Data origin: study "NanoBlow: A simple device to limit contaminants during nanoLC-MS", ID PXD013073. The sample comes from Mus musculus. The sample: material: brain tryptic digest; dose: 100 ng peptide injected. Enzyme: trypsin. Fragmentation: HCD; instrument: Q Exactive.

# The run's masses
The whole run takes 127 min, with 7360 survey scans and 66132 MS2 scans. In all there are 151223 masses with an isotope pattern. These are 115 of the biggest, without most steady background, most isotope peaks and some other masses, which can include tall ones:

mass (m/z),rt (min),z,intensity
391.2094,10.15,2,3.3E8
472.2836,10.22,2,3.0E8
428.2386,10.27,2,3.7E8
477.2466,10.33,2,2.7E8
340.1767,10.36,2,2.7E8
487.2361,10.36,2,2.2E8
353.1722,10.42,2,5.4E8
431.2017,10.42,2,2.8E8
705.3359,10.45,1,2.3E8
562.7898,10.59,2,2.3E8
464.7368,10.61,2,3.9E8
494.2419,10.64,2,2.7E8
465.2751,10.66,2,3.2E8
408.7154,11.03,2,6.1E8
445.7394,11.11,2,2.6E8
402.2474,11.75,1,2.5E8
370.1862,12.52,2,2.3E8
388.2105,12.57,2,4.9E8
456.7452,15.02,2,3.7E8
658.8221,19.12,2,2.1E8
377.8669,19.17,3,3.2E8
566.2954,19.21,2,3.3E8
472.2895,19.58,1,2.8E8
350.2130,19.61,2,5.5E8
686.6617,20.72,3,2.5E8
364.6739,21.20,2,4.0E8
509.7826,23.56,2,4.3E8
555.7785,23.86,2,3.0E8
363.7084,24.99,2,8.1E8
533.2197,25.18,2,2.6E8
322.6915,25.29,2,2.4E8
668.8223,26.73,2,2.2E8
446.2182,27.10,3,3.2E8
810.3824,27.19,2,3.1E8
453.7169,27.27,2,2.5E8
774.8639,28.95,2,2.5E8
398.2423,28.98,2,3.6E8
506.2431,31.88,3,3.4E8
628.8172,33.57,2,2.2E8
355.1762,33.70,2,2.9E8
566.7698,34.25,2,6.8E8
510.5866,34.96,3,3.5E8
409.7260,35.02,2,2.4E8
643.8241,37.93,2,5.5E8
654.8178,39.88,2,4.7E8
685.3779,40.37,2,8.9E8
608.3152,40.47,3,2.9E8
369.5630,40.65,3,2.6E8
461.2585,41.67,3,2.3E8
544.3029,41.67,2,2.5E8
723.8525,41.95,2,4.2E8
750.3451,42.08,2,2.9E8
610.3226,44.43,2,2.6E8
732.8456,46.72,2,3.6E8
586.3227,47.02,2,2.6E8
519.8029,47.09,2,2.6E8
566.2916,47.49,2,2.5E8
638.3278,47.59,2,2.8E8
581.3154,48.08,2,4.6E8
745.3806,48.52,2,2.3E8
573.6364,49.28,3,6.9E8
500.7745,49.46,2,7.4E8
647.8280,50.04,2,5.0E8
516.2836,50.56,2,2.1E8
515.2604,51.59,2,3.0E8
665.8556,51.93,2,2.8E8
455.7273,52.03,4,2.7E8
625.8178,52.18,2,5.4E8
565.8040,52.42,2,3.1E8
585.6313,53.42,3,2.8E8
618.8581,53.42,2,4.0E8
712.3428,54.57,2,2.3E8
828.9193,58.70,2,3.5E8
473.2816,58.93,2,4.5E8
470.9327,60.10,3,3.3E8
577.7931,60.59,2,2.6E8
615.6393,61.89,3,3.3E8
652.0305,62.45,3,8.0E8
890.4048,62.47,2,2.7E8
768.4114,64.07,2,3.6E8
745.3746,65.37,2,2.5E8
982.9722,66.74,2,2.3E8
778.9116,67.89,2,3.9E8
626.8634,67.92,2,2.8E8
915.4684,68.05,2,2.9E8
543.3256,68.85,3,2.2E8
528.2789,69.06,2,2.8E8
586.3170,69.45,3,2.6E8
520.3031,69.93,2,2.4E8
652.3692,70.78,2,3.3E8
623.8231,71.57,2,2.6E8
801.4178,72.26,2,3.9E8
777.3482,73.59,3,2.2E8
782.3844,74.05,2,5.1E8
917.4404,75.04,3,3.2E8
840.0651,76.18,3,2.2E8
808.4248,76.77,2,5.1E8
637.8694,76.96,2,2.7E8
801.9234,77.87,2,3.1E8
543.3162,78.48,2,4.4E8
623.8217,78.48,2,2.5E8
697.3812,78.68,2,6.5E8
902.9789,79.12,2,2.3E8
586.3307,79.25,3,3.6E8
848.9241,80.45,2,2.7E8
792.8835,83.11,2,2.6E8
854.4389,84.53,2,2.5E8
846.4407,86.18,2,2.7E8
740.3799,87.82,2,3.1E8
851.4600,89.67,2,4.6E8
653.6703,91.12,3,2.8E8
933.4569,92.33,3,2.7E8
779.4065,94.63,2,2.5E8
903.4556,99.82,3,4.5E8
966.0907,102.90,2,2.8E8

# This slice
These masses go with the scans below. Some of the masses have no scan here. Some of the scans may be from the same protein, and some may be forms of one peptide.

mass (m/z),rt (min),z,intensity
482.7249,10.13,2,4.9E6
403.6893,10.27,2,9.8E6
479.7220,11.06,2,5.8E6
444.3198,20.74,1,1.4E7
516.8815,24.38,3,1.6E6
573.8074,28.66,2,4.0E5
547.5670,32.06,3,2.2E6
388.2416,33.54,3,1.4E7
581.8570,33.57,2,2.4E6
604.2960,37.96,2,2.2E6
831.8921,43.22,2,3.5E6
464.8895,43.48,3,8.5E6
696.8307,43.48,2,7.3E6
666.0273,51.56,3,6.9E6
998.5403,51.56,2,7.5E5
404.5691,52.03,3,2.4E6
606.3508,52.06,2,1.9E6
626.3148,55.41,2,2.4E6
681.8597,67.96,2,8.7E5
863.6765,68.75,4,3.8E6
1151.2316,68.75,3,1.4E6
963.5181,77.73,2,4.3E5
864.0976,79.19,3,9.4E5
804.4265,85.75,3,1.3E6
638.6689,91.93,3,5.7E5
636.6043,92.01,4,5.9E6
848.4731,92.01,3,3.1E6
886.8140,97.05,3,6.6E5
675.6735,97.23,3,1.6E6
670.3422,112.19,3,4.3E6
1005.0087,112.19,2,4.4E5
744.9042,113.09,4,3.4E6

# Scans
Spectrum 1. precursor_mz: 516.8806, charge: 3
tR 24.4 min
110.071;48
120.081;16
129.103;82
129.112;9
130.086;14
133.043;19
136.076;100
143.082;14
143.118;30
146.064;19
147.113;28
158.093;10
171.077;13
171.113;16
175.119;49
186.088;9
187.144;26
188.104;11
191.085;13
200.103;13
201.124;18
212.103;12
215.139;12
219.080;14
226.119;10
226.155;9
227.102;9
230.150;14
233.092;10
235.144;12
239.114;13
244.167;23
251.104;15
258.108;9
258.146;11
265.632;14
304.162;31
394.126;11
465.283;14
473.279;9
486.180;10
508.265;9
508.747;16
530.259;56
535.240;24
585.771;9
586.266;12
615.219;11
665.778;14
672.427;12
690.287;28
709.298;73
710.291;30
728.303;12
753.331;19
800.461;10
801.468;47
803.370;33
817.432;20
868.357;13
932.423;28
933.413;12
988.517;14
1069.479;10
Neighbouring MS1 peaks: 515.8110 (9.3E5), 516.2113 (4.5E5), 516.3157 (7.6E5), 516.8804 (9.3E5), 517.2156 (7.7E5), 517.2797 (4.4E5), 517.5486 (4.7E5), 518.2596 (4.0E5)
Proposed peptide: MSC(cam)THELC(cam)PEER - high, 99%
From: Nck-associated protein 1 (Nckap1, P28660)
Ion assignments: 709.298 (y11^2); 530.259 (y4); 175.119 (y1); 110.071 (imm(H)); 803.370 (y6); 304.162 (y2); 932.423 (y7); 690.287 (y5); 535.240 (y8^2); 133.043 (imm(C(cam))); 665.778 (y10^2); 219.080 (b2); 265.632 (y4^2); 191.085 (a2); 1069.479 (y8); 158.093 (y1-17); 486.180 (int(SC(cam)TH)); 585.771 (y9^2)

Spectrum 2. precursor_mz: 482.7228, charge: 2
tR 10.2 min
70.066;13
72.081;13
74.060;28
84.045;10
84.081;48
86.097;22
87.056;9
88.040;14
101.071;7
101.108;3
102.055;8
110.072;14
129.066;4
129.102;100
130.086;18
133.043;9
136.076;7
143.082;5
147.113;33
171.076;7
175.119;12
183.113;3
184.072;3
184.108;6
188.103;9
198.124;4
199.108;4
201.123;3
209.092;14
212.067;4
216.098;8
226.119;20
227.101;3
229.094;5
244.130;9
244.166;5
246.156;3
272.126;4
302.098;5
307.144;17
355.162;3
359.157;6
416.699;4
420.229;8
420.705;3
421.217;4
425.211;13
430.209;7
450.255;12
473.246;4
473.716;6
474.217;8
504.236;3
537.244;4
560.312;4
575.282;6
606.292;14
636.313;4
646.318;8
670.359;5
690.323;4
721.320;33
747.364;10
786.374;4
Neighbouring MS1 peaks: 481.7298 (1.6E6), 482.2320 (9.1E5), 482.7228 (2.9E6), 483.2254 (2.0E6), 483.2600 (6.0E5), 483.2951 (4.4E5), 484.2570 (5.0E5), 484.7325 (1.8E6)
Proposed peptide: DKDGELC(cam)K - high, 99%
From: Tripartite motif-containing protein 2 (Trim2, Q9ESN6)
Ion assignments: 129.102 (y1-18); 84.081 (imm(K-17)); 721.320 (y6); 147.113 (y1); 86.097 (imm(L/I)); 226.119 (b2-18); 130.086 (y1-17); 307.144 (y2); 606.292 (y5); 88.040 (a1); 425.211 (y7^2); 84.045 (imm(E-18)); 244.130 (b2); 133.043 (imm(C(cam))); 420.229 (y3); 102.055 (imm(E)); 473.716 (prec-18^2); 359.157 (b3); 302.098 (int(DGE)); 416.699 (y7-17^2); 101.108 (imm(K)); 227.101 (b2-17)

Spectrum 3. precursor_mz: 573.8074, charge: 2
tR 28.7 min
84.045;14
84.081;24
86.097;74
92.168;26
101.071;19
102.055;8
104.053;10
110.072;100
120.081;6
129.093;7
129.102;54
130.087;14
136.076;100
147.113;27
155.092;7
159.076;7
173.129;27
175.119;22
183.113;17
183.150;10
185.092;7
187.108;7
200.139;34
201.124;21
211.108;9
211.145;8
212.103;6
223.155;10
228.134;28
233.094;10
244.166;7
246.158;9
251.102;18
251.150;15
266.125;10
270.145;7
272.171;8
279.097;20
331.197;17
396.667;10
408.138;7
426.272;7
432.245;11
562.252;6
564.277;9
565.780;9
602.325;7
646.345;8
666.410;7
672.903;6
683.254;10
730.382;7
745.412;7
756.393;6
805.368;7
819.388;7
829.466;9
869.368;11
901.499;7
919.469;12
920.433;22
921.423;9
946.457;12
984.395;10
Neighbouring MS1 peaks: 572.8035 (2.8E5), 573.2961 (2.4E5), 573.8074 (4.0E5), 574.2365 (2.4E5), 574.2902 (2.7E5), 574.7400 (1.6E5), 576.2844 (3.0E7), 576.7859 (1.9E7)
Proposed peptide: LNSSVVDTPSK - high, 99%
From: ubiquitinyl hydrolase 1 (Usp31, E9Q6Y8)
Ion assignments: 86.097 (imm(L/I)); 129.102 (y1-18); 200.139 (a2); 228.134 (b2); 147.113 (y1); 84.081 (imm(K-17)); 331.197 (y3); 130.087 (y1-17); 919.469 (y9); 432.245 (y4); 211.108 (b2-17); 646.345 (y6); 745.412 (y7)

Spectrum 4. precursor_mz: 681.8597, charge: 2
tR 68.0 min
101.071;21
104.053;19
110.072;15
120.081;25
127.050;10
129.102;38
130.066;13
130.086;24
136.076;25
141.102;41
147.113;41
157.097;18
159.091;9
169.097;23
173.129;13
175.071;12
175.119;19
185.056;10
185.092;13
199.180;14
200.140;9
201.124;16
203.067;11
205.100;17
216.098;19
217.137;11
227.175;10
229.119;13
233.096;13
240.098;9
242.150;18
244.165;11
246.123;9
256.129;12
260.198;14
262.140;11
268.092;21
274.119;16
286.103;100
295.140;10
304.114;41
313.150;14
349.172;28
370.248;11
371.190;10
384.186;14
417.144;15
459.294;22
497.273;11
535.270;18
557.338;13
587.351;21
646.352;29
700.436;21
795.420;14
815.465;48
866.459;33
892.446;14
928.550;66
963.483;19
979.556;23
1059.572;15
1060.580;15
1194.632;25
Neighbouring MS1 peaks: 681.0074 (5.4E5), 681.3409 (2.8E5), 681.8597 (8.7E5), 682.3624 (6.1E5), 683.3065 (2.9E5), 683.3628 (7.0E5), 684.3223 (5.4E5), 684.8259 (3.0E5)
Proposed peptide: DSTMLDLQAQLK - high, 99%
From: ERC protein 2 (Erc2, Q6PH08)
Ion assignments: 286.103 (b3-18); 928.550 (y8); 815.465 (y7); 147.113 (y1); 304.114 (b3); 129.102 (y1-18); 130.086 (y1-17); 459.294 (y4); 101.071 (imm(Q)); 587.351 (y5); 700.436 (y6); 104.053 (imm(M)); 417.144 (b4-18); 260.198 (y2); 175.071 (a2); 203.067 (b2); 370.248 (y3-18); 185.056 (b2-18)

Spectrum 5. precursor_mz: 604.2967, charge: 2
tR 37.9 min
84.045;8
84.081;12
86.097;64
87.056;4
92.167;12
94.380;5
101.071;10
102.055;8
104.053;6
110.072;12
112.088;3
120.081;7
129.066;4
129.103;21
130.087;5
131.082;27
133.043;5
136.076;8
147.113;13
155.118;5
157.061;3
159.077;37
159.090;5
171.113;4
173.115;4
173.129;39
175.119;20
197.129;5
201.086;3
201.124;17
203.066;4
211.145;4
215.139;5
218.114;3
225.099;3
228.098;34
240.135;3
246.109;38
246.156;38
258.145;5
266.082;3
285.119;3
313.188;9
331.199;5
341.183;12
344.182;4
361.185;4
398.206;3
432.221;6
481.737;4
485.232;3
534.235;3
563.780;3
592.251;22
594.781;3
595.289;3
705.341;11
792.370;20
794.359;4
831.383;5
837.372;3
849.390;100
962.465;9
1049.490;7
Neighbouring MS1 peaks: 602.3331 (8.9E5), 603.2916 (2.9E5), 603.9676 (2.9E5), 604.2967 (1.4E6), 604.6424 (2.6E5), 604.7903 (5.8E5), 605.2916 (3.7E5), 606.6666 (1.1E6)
Proposed peptide: SASIGSLC(cam)ADAR - high, 99%
From: Myelin proteolipid protein (Plp1, P60202)
Ion assignments: 849.390 (y8); 86.097 (imm(L/I)); 173.129 (int(SI-28)); 246.109 (b3); 246.156 (y2); 159.077 (b2); 228.098 (b3-18); 131.082 (a2); 592.251 (y5); 792.370 (y7); 175.119 (y1); 201.124 (int(SI)); 341.183 (b4-18); 705.341 (y6); 962.465 (y9); 432.221 (y4); 133.043 (imm(C(cam))); 258.145 (int(SIG)); 831.383 (y8-18); 171.113 (int(IG)); 361.185 (y3); 481.737 (y9^2); 112.088 (imm(R-17)); 218.114 (a3); 485.232 (b6-18); 240.135 (int(SIG-18)); 595.289 (prec-18^2); 398.206 (b5-18)

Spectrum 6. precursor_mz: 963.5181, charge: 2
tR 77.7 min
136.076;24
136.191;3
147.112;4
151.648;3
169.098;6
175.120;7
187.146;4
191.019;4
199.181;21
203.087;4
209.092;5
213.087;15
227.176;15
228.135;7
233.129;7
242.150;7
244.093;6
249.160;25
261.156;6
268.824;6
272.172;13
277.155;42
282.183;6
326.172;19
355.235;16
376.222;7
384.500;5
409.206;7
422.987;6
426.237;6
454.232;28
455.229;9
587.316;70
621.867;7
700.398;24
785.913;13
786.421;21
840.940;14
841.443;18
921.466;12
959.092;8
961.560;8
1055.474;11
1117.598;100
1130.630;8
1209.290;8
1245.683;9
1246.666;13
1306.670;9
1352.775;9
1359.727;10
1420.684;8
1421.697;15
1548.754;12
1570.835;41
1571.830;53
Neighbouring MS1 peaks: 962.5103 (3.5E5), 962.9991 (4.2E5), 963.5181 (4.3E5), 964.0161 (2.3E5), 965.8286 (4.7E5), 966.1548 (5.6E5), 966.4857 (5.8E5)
Proposed peptide: LLQPDLQ(deam)PVSASQLYPR - high, 98%
From: Dynactin subunit 4 (Dctn4, Q8CBY8)
Ion assignments: 1117.598 (y10); 1571.830 (y14); 454.232 (int(LQPD)); 136.076 (imm(Y)); 786.421 (y14^2); 199.181 (a2); 326.172 (int(PDL)); 841.443 (y15-18^2); 355.235 (b3); 227.176 (b2); 1246.666 (y11); 272.172 (y2); 921.466 (y8); 1359.727 (y12); 175.120 (y1)

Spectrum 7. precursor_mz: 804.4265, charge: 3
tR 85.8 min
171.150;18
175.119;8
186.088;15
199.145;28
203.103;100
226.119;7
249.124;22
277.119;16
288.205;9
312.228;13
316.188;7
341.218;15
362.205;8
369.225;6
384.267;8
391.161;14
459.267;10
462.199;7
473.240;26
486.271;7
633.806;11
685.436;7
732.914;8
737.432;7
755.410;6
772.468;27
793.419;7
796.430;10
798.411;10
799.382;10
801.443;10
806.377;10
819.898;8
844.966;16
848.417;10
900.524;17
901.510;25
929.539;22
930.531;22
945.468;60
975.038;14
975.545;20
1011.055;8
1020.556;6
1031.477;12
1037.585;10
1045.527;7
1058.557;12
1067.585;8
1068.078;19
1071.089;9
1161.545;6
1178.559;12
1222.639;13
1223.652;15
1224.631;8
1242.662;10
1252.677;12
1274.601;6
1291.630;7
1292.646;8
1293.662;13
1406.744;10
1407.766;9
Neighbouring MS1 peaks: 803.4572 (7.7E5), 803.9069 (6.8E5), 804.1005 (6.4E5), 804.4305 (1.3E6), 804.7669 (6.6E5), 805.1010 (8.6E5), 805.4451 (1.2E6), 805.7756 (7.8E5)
Proposed peptide: FENAFLSHVISQHQSLLGNIR at M+1 - fairly high, 90%
From: ATP synthase F(1) complex subunit alpha, mitochondrial (Atp5f1a, Q03265)
Ion assignments: 772.468 (y7); 901.510 (y16^2); 249.124 (a2); 975.545 (y17^2 isotope); 1068.078 (y19^2 isotope); 900.524 (y8); 844.966 (y15^2); 277.119 (b2); 975.038 (y17^2); 391.161 (b3); 1252.677 (y11); 798.411 (prec-17^3); 459.267 (y4); 801.443 (y14^2); 1037.585 (y9); 288.205 (y2); 1067.585 (y19^2); 819.898 (b14^2); 732.914 (y13^2); 175.119 (y1); 1045.527 (b9); 462.199 (b4); 685.436 (y6); 1020.556 (y9-17)

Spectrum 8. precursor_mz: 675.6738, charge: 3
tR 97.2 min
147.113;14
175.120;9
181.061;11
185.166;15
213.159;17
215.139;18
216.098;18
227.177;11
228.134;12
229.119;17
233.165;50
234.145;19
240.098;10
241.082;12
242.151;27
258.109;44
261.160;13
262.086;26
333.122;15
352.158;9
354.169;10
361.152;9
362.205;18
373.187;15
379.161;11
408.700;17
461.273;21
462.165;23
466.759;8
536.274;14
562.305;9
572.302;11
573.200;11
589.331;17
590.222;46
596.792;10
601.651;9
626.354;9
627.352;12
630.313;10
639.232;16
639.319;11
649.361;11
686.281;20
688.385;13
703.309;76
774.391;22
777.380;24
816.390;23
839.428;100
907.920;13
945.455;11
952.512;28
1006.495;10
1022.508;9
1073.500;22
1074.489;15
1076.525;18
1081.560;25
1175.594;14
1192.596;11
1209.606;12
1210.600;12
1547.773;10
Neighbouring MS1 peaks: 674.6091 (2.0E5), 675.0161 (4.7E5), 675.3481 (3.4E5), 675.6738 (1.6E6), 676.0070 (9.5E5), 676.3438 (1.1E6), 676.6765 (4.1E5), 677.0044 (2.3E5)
Proposed peptide: NM(ox)AEQIIQEIYSQVQSK - high, 99%
From: Transketolase (Tkt, P40142)
Ion assignments: 839.428 (y7); 703.309 (b6); 590.222 (b5); 258.109 (int(EQ)); 952.512 (y8); 242.151 (int(QI)); 262.086 (b2); 1081.560 (y9); 462.165 (b4); 816.390 (b7); 1073.500 (b9); 461.273 (y4); 686.281 (b6-17); 234.145 (y2); 216.098 (int(SQ)); 362.205 (y3); 589.331 (y5); 333.122 (b3); 147.113 (y1); 1210.600 (y10 isotope); 1209.606 (y10); 228.134 (int(QV)); 1192.596 (y10-17); 572.302 (y5-17); 227.177 (int(II)); 573.200 (b5-17); 379.161 (int(YSQ)); 240.098 (int(EQ-18)); 596.792 (y10-17^2); 361.152 (int(YSQ-18))

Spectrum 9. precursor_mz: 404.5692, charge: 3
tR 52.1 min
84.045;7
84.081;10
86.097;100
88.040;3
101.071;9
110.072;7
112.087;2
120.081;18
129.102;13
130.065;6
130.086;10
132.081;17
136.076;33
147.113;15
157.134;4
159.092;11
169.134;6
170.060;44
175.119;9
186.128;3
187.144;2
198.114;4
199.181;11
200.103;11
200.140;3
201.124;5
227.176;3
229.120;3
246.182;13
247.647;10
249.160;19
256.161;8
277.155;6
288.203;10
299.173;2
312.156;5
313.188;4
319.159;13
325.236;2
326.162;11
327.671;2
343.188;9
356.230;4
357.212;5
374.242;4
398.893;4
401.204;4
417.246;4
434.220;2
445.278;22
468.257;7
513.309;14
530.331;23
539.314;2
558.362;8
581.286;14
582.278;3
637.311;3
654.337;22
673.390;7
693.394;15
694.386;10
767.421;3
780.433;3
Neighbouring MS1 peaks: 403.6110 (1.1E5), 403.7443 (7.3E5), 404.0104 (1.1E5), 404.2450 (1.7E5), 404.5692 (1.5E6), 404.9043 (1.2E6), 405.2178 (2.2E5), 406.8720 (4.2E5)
Proposed peptide: WRPVDLAQVK - high, 99%
From: Neural cell adhesion molecule L1 (L1cam, P11627)
Ion assignments: 86.097 (imm(L/I)); 654.337 (b5); 445.278 (y4); 147.113 (y1); 513.309 (y9^2); 246.182 (y2); 319.159 (b5-17^2); 129.102 (y1-18); 200.103 (int(AQ)); 159.092 (imm(W)); 326.162 (b2-17); 130.086 (y1-17); 84.081 (imm(K-17)); 343.188 (b2); 101.071 (imm(Q)); 558.362 (y5); 84.045 (imm(Q-17)); 673.390 (y6); 468.257 (int(RPVD)); 357.212 (y3-17); 201.124 (int(DL-28)); 312.156 (int(PVD)); 398.893 (prec-17^3); 374.242 (y3); 356.230 (y3-18); 313.188 (int(LAQ)); 767.421 (b6); 637.311 (b5-17); 88.040 (imm(D)); 229.120 (int(DL)); 327.671 (b5^2); 539.314 (b4); 299.173 (int(AQV)); 112.087 (imm(R-17))

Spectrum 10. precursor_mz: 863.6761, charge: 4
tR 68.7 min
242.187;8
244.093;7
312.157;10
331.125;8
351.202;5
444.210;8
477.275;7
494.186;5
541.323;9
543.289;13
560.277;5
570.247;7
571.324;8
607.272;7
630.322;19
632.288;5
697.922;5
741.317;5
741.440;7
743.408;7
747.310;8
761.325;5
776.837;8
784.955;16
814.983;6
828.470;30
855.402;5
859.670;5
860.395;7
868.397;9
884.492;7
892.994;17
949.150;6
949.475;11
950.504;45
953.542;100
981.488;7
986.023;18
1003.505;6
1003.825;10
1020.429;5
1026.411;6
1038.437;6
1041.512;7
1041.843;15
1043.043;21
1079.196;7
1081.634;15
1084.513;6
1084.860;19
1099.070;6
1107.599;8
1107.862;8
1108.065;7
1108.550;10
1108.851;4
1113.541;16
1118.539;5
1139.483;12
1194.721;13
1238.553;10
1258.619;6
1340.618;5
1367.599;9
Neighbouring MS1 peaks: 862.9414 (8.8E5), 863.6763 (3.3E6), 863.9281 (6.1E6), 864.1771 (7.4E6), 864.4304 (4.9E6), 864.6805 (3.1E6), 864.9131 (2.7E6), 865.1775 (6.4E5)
Proposed peptide: ISENYSDKSDVENADESSSSILKPLISPAAER - high, 99%
From: Electrogenic sodium bicarbonate cotransporter 1 (Slc4a4, O88343)
Ion assignments: 953.542 (y9); 950.504 (y18^2); 828.470 (y16^2); 1043.043 (y20^2); 630.322 (y6); 986.023 (y19^2); 892.994 (y17^2); 1113.541 (y31^3); 784.955 (y15^2); 1081.634 (y10); 1041.843 (y29^3 isotope); 1194.721 (y11); 543.289 (y5); 1139.483 (b10); 312.157 (b3-18); 1238.553 (b11); 541.323 (y10^2); 1367.599 (b12); 444.210 (b4); 242.187 (int(LK)); 331.125 (int(SEN)); 776.837 (b14^2); 743.408 (y7); 244.093 (int(EN)); 477.275 (y9^2); 570.247 (b10^2); 1041.512 (y29^3); 741.440 (y14^2); 607.272 (b5); 1003.505 (y28^3); 949.150 (y27^3); 741.317 (b13^2); 697.922 (y13^2); 494.186 (int(SENY)); 1020.429 (b19-18^2)

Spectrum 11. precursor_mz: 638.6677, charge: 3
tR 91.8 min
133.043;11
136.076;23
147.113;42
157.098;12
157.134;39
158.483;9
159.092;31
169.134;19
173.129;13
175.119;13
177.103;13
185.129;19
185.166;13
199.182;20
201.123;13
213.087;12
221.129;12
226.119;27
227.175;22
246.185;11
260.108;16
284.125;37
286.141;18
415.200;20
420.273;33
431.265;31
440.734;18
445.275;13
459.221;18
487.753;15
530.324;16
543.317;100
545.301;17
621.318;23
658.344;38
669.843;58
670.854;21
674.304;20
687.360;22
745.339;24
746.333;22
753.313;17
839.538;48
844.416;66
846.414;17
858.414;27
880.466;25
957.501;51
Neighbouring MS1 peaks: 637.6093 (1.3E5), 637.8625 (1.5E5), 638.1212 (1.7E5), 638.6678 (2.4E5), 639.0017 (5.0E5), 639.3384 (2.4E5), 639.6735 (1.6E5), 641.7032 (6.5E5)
Proposed peptide: IAVGSDSDLVIWDPDALK - fairly high, 90%
From: Dihydropyrimidinase-related protein 3 (Dpysl3, Q62188)
Ion assignments: 543.317 (y5); 844.416 (y7); 957.501 (b10); 147.113 (y1); 157.134 (a2); 658.344 (y6); 284.125 (int(PDA)); 159.092 (imm(W)); 858.414 (b9); 745.339 (b8); 415.200 (int(IWD)); 185.129 (b2)

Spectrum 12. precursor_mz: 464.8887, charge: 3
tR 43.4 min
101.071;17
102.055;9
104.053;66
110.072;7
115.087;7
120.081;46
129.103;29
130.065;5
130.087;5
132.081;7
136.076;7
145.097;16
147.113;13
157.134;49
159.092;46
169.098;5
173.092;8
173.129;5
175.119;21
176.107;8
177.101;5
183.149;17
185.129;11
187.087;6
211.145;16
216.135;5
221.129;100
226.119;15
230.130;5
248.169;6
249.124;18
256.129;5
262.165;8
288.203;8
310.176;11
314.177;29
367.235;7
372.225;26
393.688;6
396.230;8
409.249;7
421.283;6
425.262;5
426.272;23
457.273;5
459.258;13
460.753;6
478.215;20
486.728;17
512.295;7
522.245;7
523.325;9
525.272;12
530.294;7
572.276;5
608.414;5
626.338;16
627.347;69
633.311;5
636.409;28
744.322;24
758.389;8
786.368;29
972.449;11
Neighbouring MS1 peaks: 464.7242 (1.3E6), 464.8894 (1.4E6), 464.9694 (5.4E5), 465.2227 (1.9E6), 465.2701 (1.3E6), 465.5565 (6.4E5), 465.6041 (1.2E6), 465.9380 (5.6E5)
Proposed peptide: TFTAWC(cam)NSHLR - high, 99%
From: Alpha-actinin-1 (Actn1, Q7TPR4) (or a close relative)
Ion assignments: 221.129 (a2); 159.092 (imm(W)); 120.081 (imm(F)); 786.368 (y6); 175.119 (y1); 478.215 (y7-17^2); 249.124 (b2); 486.728 (y7^2); 626.338 (y5); 972.449 (y7); 288.203 (y2); 522.245 (y8^2); 110.072 (imm(H)); 512.295 (y4); 393.688 (y6^2); 425.262 (y3)

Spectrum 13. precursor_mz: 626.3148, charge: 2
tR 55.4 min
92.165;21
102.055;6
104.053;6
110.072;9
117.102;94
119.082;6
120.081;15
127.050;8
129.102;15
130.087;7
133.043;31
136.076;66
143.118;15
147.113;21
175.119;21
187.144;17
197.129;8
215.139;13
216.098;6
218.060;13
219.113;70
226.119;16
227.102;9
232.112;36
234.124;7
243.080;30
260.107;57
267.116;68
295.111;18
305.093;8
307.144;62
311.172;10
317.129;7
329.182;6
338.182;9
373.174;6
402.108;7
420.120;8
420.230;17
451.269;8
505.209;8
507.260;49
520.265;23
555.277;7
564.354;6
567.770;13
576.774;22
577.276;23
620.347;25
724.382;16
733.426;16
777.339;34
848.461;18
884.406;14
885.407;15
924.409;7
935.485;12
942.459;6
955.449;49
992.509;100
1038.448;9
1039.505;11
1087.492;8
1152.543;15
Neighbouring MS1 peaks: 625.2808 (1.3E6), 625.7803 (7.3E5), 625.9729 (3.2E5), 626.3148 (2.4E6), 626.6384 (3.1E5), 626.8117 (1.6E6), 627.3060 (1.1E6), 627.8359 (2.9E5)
Proposed peptide: VC(cam)GSN(deam)LLSIC(cam)K - high, 99%
From: Myelin proteolipid protein (Plp1, P60202)
Ion assignments: 992.509 (y9); 307.144 (y2); 260.107 (b2); 507.260 (y4); 232.112 (a2); 133.043 (imm(C(cam))); 620.347 (y5); 577.276 (y10^2 isotope); 576.774 (y10^2); 147.113 (y1); 848.461 (y7); 420.230 (y3); 733.426 (y6); 129.102 (y1-18); 1152.543 (y10); 567.770 (y10-18^2); 935.485 (y8); 420.120 (int(C(cam)GSN(deam))); 1087.492 (b10-18); 305.093 (int(C(cam)GS)); 317.129 (b3); 130.087 (y1-17); 373.174 (int(GSN(deam)L))

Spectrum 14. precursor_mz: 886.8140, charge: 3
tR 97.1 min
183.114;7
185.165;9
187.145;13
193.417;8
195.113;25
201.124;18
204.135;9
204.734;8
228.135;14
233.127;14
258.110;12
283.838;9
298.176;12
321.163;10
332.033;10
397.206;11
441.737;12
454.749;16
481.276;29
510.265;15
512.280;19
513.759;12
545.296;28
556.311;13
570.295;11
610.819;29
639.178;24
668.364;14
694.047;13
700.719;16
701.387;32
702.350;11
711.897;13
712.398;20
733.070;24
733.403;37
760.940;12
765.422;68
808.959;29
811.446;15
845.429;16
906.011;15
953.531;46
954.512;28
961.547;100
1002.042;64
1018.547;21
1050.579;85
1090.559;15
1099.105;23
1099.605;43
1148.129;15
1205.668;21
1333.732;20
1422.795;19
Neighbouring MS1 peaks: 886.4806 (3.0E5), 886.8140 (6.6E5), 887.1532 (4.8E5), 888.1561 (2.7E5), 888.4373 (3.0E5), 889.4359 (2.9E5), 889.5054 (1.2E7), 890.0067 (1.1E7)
Proposed peptide: SLYPPPPPPQHLQMLPLQLSTFR at M+1 - medium, 75%
From: Metabotropic glutamate receptor 1 (Grm1, P97772), if the peptide is right
Ion assignments: 961.547 (y8); 1050.579 (y18^2); 765.422 (y20^3); 1002.042 (y17^2); 953.531 (y16^2); 1099.605 (y19^2 isotope); 733.403 (y6-18); 481.276 (y8^2); 1099.105 (y19^2); 1205.668 (y10); 1333.732 (y11); 201.124 (b2); 510.265 (y4); 183.114 (b2-18)

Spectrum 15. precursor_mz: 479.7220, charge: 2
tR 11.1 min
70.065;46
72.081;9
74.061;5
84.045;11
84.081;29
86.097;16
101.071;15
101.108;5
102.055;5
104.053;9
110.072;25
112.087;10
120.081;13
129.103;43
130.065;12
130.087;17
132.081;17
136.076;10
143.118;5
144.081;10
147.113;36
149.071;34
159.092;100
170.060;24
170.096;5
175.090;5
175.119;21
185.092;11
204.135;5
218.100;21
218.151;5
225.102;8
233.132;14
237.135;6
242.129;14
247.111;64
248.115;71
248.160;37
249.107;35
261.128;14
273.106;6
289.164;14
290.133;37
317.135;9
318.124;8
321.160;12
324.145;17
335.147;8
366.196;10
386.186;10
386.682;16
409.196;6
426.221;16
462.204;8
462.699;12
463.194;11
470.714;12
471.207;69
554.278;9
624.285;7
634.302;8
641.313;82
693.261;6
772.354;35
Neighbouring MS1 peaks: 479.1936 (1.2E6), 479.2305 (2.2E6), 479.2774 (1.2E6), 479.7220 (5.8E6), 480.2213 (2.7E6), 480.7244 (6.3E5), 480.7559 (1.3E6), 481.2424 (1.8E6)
Proposed peptide: WMSQHNR - high, 99%
From: Platelet-activating factor acetylhydrolase IB subunit alpha2 (Pafah1b2, Q61206)
Ion assignments: 159.092 (imm(W)); 641.313 (y5); 471.207 (prec-17^2); 290.133 (a2); 772.354 (y6); 110.072 (imm(H)); 175.119 (y1); 426.221 (y3); 386.682 (y6^2); 101.071 (imm(Q)); 289.164 (y2); 321.160 (y5^2); 470.714 (prec-18^2); 84.045 (imm(Q-17)); 112.087 (imm(R-17)); 104.053 (imm(M)); 554.278 (y4); 318.124 (b2); 624.285 (y5-17); 409.196 (y3-17)

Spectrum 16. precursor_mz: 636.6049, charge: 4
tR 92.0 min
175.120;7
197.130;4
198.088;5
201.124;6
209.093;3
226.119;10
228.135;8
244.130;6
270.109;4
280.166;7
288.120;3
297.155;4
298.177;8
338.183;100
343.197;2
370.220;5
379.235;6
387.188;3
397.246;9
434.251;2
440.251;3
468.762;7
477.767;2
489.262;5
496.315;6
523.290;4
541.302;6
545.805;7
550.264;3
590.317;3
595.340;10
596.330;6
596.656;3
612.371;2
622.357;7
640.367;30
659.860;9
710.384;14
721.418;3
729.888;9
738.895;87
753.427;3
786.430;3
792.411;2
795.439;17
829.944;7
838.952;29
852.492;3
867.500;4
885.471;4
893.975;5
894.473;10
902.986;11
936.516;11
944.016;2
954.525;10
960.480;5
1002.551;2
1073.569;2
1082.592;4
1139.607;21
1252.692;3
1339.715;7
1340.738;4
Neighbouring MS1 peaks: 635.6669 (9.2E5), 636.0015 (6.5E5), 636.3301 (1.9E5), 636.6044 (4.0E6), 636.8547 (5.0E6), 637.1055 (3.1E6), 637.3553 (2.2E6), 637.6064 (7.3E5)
Proposed peptide: DKPVTVVQSIGTEVIGTLRPDYR - high, 99%
From: Hepatic and glial cell adhesion molecule (Hepacam, Q640R3)
Ion assignments: 338.183 (y2); 738.895 (y13^2); 640.367 (b6); 838.952 (y15^2); 795.439 (y14^2); 710.384 (y12^2); 902.986 (y16^2); 936.516 (b9-18); 595.340 (y10^2); 894.473 (y16-17^2); 226.119 (b2-18); 954.525 (b9); 659.860 (y11^2); 729.888 (y13-18^2); 397.246 (int(PVTV)); 228.135 (int(VQ)); 298.177 (int(PVT)); 468.762 (b9-18^2); 545.805 (y9^2); 829.944 (y15-18^2); 280.166 (int(PVT-18)); 622.357 (b6-18); 175.120 (y1); 541.302 (b5); 496.315 (int(PVTVV)); 201.124 (int(VT)); 244.130 (b2); 893.975 (y16-18^2); 370.220 (b7^2); 489.262 (y8^2); 523.290 (b5-18); 197.130 (int(PV)); 270.109 (int(GTE-18)); 867.500 (b8); 550.264 (y4); 387.188 (int(GTEV)); 288.120 (int(GTE)); 440.251 (b4); 786.430 (y14-18^2); 1073.569 (y9-17); 477.767 (b9^2); 612.371 (a6); 434.251 (b8^2)

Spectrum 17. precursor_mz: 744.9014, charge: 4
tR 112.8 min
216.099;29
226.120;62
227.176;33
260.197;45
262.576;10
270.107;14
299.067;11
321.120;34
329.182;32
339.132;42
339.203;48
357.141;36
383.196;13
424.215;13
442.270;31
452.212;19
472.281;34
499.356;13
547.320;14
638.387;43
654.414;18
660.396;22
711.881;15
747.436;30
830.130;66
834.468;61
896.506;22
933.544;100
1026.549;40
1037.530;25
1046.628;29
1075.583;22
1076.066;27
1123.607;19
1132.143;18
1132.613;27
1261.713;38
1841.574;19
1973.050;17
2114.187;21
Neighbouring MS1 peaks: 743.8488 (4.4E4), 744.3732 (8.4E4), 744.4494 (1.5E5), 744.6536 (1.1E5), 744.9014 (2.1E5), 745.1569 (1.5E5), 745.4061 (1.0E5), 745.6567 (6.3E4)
Proposed peptide: EASSLPQLVEMIADHQ(deam)IETGLLKPDLK - low, 45%
From: Electrogenic sodium bicarbonate cotransporter 1 (Slc4a4, O88343), if the peptide is right
Ion assignments: 339.203 (int(LPQ)); 260.197 (y2); 1026.549 (y18^2); 357.141 (b4-18); 472.281 (y4); 1076.066 (y19^2); 1132.613 (y20^2); 1037.530 (b10-17); 896.506 (y16^2); 1123.607 (y20-18^2); 270.107 (b3-18)

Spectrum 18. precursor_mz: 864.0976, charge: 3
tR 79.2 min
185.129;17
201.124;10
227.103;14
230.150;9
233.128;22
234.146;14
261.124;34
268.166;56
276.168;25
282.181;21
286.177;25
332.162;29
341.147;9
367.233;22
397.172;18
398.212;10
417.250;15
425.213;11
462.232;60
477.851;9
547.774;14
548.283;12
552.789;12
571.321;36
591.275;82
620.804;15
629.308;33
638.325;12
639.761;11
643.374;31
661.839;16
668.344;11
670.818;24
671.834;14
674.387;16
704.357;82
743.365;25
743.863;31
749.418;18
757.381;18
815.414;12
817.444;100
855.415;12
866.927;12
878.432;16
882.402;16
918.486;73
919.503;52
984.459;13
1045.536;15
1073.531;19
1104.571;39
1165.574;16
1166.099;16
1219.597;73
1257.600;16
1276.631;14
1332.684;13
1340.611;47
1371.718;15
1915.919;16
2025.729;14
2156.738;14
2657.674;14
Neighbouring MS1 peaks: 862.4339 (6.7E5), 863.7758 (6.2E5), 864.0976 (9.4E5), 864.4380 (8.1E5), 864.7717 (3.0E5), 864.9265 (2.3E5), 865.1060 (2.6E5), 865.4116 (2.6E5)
Proposed peptide: YPALTKPENQDIDWTLLEGETR at M+1 - medium, 65%; or YPALTKPEN(deam)QDIDWTLLEGETR - very low, 15%; or YPALTKPENQ(deam)DIDWTLLEGETR - very low, 5%
From: Plastin-3 (Pls3, Q99K51)
Ion assignments (first sequence): 817.444 (y7); 704.357 (y6); 591.275 (y5); 1219.597 (y10); 918.486 (y8); 462.232 (y4); 268.166 (int(ALT-18)); 1104.571 (y9); 261.124 (b2); 629.308 (b11^2); 743.863 (b13^2 isotope); 332.162 (b3); 276.168 (y2); 743.365 (b13^2); 286.177 (int(ALT)); 233.128 (a2); 282.181 (int(PAL)); 185.129 (int(AL)); 1915.919 (y16); 674.387 (b6); 227.103 (int(PE)); 1332.684 (y11); 552.789 (y9^2); 230.150 (int(TK)); 341.147 (int(PEN))

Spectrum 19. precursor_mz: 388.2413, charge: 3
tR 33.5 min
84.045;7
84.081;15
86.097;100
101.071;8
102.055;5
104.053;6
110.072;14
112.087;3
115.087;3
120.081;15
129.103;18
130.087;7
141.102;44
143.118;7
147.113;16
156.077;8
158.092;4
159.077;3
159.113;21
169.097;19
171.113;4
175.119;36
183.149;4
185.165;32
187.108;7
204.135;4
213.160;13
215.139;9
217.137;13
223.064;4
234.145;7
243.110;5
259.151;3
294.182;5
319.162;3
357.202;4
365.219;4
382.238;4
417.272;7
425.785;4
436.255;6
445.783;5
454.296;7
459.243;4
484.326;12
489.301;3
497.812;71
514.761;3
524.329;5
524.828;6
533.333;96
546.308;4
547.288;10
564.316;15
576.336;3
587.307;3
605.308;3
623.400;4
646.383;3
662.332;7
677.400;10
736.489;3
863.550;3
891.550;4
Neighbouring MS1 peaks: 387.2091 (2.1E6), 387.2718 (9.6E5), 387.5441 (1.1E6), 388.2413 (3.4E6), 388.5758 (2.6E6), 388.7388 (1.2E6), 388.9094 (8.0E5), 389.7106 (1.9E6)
Proposed peptide: PASGPIRPIVR - high, 99%
From: Large ribosomal subunit protein eL13 (Rpl13, P47963)
Ion assignments: 86.097 (imm(L/I)); 533.333 (y10^2); 497.812 (y9^2); 141.102 (a2); 175.119 (y1); 185.165 (int(IV-28)); 169.097 (b2); 213.160 (int(IV)); 484.326 (y4); 417.272 (y7-17^2); 454.296 (y8^2); 524.828 (y10-18^2 isotope); 524.329 (y10-18^2); 445.783 (y8-17^2); 623.400 (y5-17); 158.092 (y1-17); 382.238 (prec-18^3); 425.785 (y7^2); 736.489 (y6-17); 112.087 (imm(R-17)); 489.301 (y9-17^2); 159.077 (int(AS))

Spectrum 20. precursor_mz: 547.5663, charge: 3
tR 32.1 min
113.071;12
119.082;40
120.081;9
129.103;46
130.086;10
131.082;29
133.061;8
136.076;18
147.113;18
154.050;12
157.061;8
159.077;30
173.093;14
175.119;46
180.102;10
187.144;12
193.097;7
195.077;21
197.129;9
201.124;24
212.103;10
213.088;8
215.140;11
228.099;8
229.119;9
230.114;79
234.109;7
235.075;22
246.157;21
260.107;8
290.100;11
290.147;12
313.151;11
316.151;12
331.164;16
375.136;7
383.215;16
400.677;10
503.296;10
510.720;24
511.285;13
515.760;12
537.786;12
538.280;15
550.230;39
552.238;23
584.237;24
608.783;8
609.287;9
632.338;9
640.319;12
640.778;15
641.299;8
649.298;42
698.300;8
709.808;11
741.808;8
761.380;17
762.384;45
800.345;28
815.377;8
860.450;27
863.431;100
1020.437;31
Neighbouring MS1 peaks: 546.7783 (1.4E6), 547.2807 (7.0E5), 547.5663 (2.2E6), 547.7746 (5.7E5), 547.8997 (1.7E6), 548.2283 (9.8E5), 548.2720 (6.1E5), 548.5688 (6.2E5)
Proposed peptide: ASSDLM(ox)GYC(cam)EQHAR - high, 99%
From: Guanine nucleotide-binding protein G(I)/G(S)/G(O) subunit gamma-7 (Gng7, Q61016)
Ion assignments: 175.119 (y1); 1020.437 (y8); 159.077 (b2); 131.082 (a2); 800.345 (y6); 584.237 (y9^2); 510.720 (y8^2); 552.238 (y9-64^2); 246.157 (y2); 136.076 (imm(Y)); 383.215 (y3); 640.778 (y10^2); 640.319 (y5); 316.151 (int(SDL)); 709.808 (y12-64^2); 290.100 (int(SSD)); 400.677 (y6^2); 609.287 (y10-64^2 isotope); 228.099 (b3-18); 608.783 (y10-64^2); 698.300 (y11^2); 741.808 (y12^2)

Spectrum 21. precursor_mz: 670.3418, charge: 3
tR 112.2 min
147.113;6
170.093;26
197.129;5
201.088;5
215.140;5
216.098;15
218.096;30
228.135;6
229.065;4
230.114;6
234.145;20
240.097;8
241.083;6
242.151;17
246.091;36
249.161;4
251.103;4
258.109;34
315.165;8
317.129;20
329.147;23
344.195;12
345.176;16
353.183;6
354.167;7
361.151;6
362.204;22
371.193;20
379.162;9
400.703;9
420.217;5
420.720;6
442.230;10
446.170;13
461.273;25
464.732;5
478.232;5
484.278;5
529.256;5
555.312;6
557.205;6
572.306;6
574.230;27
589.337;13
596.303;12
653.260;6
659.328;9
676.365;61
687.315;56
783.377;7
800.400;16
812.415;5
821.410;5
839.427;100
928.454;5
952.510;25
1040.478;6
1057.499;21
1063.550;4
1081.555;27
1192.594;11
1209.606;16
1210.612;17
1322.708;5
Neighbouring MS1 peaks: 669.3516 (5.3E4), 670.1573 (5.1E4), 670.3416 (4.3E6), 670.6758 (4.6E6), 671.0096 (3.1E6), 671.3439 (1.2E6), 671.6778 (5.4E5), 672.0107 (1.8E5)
Against scan 8, this peptide measures about 16.00 Da lighter. Shared peaks include scan 8's y2, y3, y4, y5, y7, y8, y9 and y10. Moved by the same mass: scan 8's b2 to 246.091, b3 to 317.129, b4 to 446.170, b5 to 574.230, b6 to 687.315.
Proposed peptide: NMAEQIIQEIYSQVQSK - high, 99%
From: Transketolase (Tkt, P40142)
Ion assignments: 839.427 (y7); 676.365 (y6); 687.315 (b6); 246.091 (b2); 258.109 (int(EQ)); 218.096 (a2); 1081.555 (y9); 574.230 (b5); 461.273 (y4); 952.510 (y8); 329.147 (int(AEQ)); 362.204 (y3); 1057.499 (b9); 371.193 (int(EQI)); 234.145 (y2); 317.129 (b3); 242.151 (int(QI)); 1210.612 (y10 isotope); 1209.606 (y10); 800.400 (b7); 345.176 (y3-17); 216.098 (int(SQ)); 589.337 (y5); 446.170 (b4); 596.303 (y10-18^2); 344.195 (y3-18); 1192.594 (y10-17); 442.230 (int(AEQI)); 379.162 (int(YSQ)); 240.097 (int(EQ-18)); 315.165 (int(SQV)); 783.377 (b7-17); 1040.478 (b9-17); 228.135 (int(QV)); 353.183 (int(EQI-18)); 361.151 (int(YSQ-18)); 147.113 (y1); 572.306 (y5-17); 230.114 (int(EQ-28)); 557.205 (b5-17); 928.454 (b8); 478.232 (int(YSQV)); 201.088 (int(AE)); 484.278 (int(EQII)); 821.410 (y7-18); 1322.708 (y11); 420.217 (y7^2); 229.065 (b2-17); 251.103 (int(YS)); 1063.550 (y9-18)

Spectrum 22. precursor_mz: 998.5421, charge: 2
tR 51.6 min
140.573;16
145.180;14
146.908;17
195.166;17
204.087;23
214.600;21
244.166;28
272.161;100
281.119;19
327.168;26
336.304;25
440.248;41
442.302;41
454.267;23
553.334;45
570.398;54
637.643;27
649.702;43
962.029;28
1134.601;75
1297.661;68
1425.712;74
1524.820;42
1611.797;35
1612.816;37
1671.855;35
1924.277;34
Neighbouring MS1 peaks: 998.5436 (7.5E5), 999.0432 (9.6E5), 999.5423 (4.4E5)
Proposed peptide: SALLSVQYSSTSSDKPVVK - fairly high, 90%
From: Hepatic and glial cell adhesion molecule (Hepacam, Q640R3)
Ion assignments: 272.161 (b3); 1134.601 (y11); 1425.712 (y13); 1297.661 (y12); 570.398 (y5); 553.334 (b6-18); 440.248 (int(DKPV)); 442.302 (y4); 244.166 (a3); 454.267 (b5-18)

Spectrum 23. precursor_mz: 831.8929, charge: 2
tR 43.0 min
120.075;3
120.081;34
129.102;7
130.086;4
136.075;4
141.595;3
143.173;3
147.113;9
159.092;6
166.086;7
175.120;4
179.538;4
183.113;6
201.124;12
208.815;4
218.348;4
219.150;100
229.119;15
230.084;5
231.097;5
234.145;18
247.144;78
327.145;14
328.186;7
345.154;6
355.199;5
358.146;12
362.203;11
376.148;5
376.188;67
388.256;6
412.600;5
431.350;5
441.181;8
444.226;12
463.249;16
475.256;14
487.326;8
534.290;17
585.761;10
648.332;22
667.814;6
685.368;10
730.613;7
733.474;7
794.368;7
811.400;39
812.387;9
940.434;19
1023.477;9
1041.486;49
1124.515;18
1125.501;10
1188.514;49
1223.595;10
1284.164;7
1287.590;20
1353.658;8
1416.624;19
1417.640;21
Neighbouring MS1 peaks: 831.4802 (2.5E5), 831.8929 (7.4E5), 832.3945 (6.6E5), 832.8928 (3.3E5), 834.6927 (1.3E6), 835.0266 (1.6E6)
Proposed peptide: FVEVM(ox)TEYNATQSK - high, 99%
From: Syntaxin-1B (Stx1b, P61264)
Ion assignments: 219.150 (a2); 247.144 (b2); 376.188 (b3); 1188.514 (y10); 1041.486 (y9); 811.400 (y7); 120.081 (imm(F)); 648.332 (y6); 1287.590 (y11); 1416.624 (y12); 940.434 (y8); 1124.515 (y10-64); 234.145 (y2); 534.290 (y5); 463.249 (y4); 229.119 (int(VE)); 475.256 (b4); 201.124 (int(VE-28)); 362.203 (y3); 1223.595 (y11-64); 585.761 (y10-18^2); 147.113 (y1); 1023.477 (y9-18); 794.368 (y7-17); 129.102 (y1-18); 328.186 (int(VEV)); 231.097 (int(TE)); 136.075 (imm(Y)); 130.086 (y1-17)

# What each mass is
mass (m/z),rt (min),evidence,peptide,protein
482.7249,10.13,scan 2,DKDGELC(cam)K,Trim2
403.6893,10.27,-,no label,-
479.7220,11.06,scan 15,WMSQHNR,Pafah1b2
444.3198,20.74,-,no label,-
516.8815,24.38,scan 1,MSC(cam)THELC(cam)PEER,Nckap1
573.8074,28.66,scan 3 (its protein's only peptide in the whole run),LNSSVVDTPSK,Usp31 (rests on one peptide)
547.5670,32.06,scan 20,ASSDLM(ox)GYC(cam)EQHAR,Gng7
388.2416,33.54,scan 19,PASGPIRPIVR,Rpl13
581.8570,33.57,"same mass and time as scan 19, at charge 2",PASGPIRPIVR,Rpl13
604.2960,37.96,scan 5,SASIGSLC(cam)ADAR,Plp1
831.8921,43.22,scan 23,FVEVM(ox)TEYNATQSK,Stx1b
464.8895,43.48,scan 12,TFTAWC(cam)NSHLR,Actn1 (or a close relative)
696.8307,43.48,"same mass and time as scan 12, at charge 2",TFTAWC(cam)NSHLR,Actn1 (or a close relative)
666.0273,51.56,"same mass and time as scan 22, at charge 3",SALLSVQYSSTSSDKPVVK,Hepacam
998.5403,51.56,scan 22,SALLSVQYSSTSSDKPVVK,Hepacam
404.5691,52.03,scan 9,WRPVDLAQVK,L1cam
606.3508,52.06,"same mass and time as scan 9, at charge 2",WRPVDLAQVK,L1cam
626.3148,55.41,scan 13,VC(cam)GSN(deam)LLSIC(cam)K,Plp1
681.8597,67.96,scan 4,DSTMLDLQAQLK,Erc2
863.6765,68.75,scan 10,ISENYSDKSDVENADESSSSILKPLISPAAER,Slc4a4
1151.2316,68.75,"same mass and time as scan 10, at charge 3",ISENYSDKSDVENADESSSSILKPLISPAAER,Slc4a4
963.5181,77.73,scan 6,LLQPDLQ(deam)PVSASQLYPR,Dctn4
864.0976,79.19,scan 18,YPALTKPENQDIDWTLLEGETR at M+1 (modification uncertain),Pls3
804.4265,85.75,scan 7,FENAFLSHVISQHQSLLGNIR at M+1,Atp5f1a
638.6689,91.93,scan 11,IAVGSDSDLVIWDPDALK,Dpysl3
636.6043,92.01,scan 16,DKPVTVVQSIGTEVIGTLRPDYR,Hepacam
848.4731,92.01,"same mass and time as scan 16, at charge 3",DKPVTVVQSIGTEVIGTLRPDYR,Hepacam
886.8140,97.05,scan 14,SLYPPPPPPQHLQMLPLQLSTFR at M+1 (uncertain),"Grm1, if the peptide is right"
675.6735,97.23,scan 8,NM(ox)AEQIIQEIYSQVQSK,Tkt
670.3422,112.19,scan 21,NMAEQIIQEIYSQVQSK,Tkt
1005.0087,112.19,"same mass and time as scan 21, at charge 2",NMAEQIIQEIYSQVQSK,Tkt
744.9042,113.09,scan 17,EASSLPQLVEMIADHQ(deam)IETGLLKPDLK (only a guess),"Slc4a4, if the peptide is right"

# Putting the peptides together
- Scans 5 and 13: 2 peptides of Myelin proteolipid protein (Plp1, P60202). These scans cover residues 194-205 and 219-229 of its 277 residues.
- Scans 16 and 22: 2 peptides of Hepatic and glial cell adhesion molecule (Hepacam, Q640R3). These scans cover residues 50-68 and 74-96 of its 418 residues.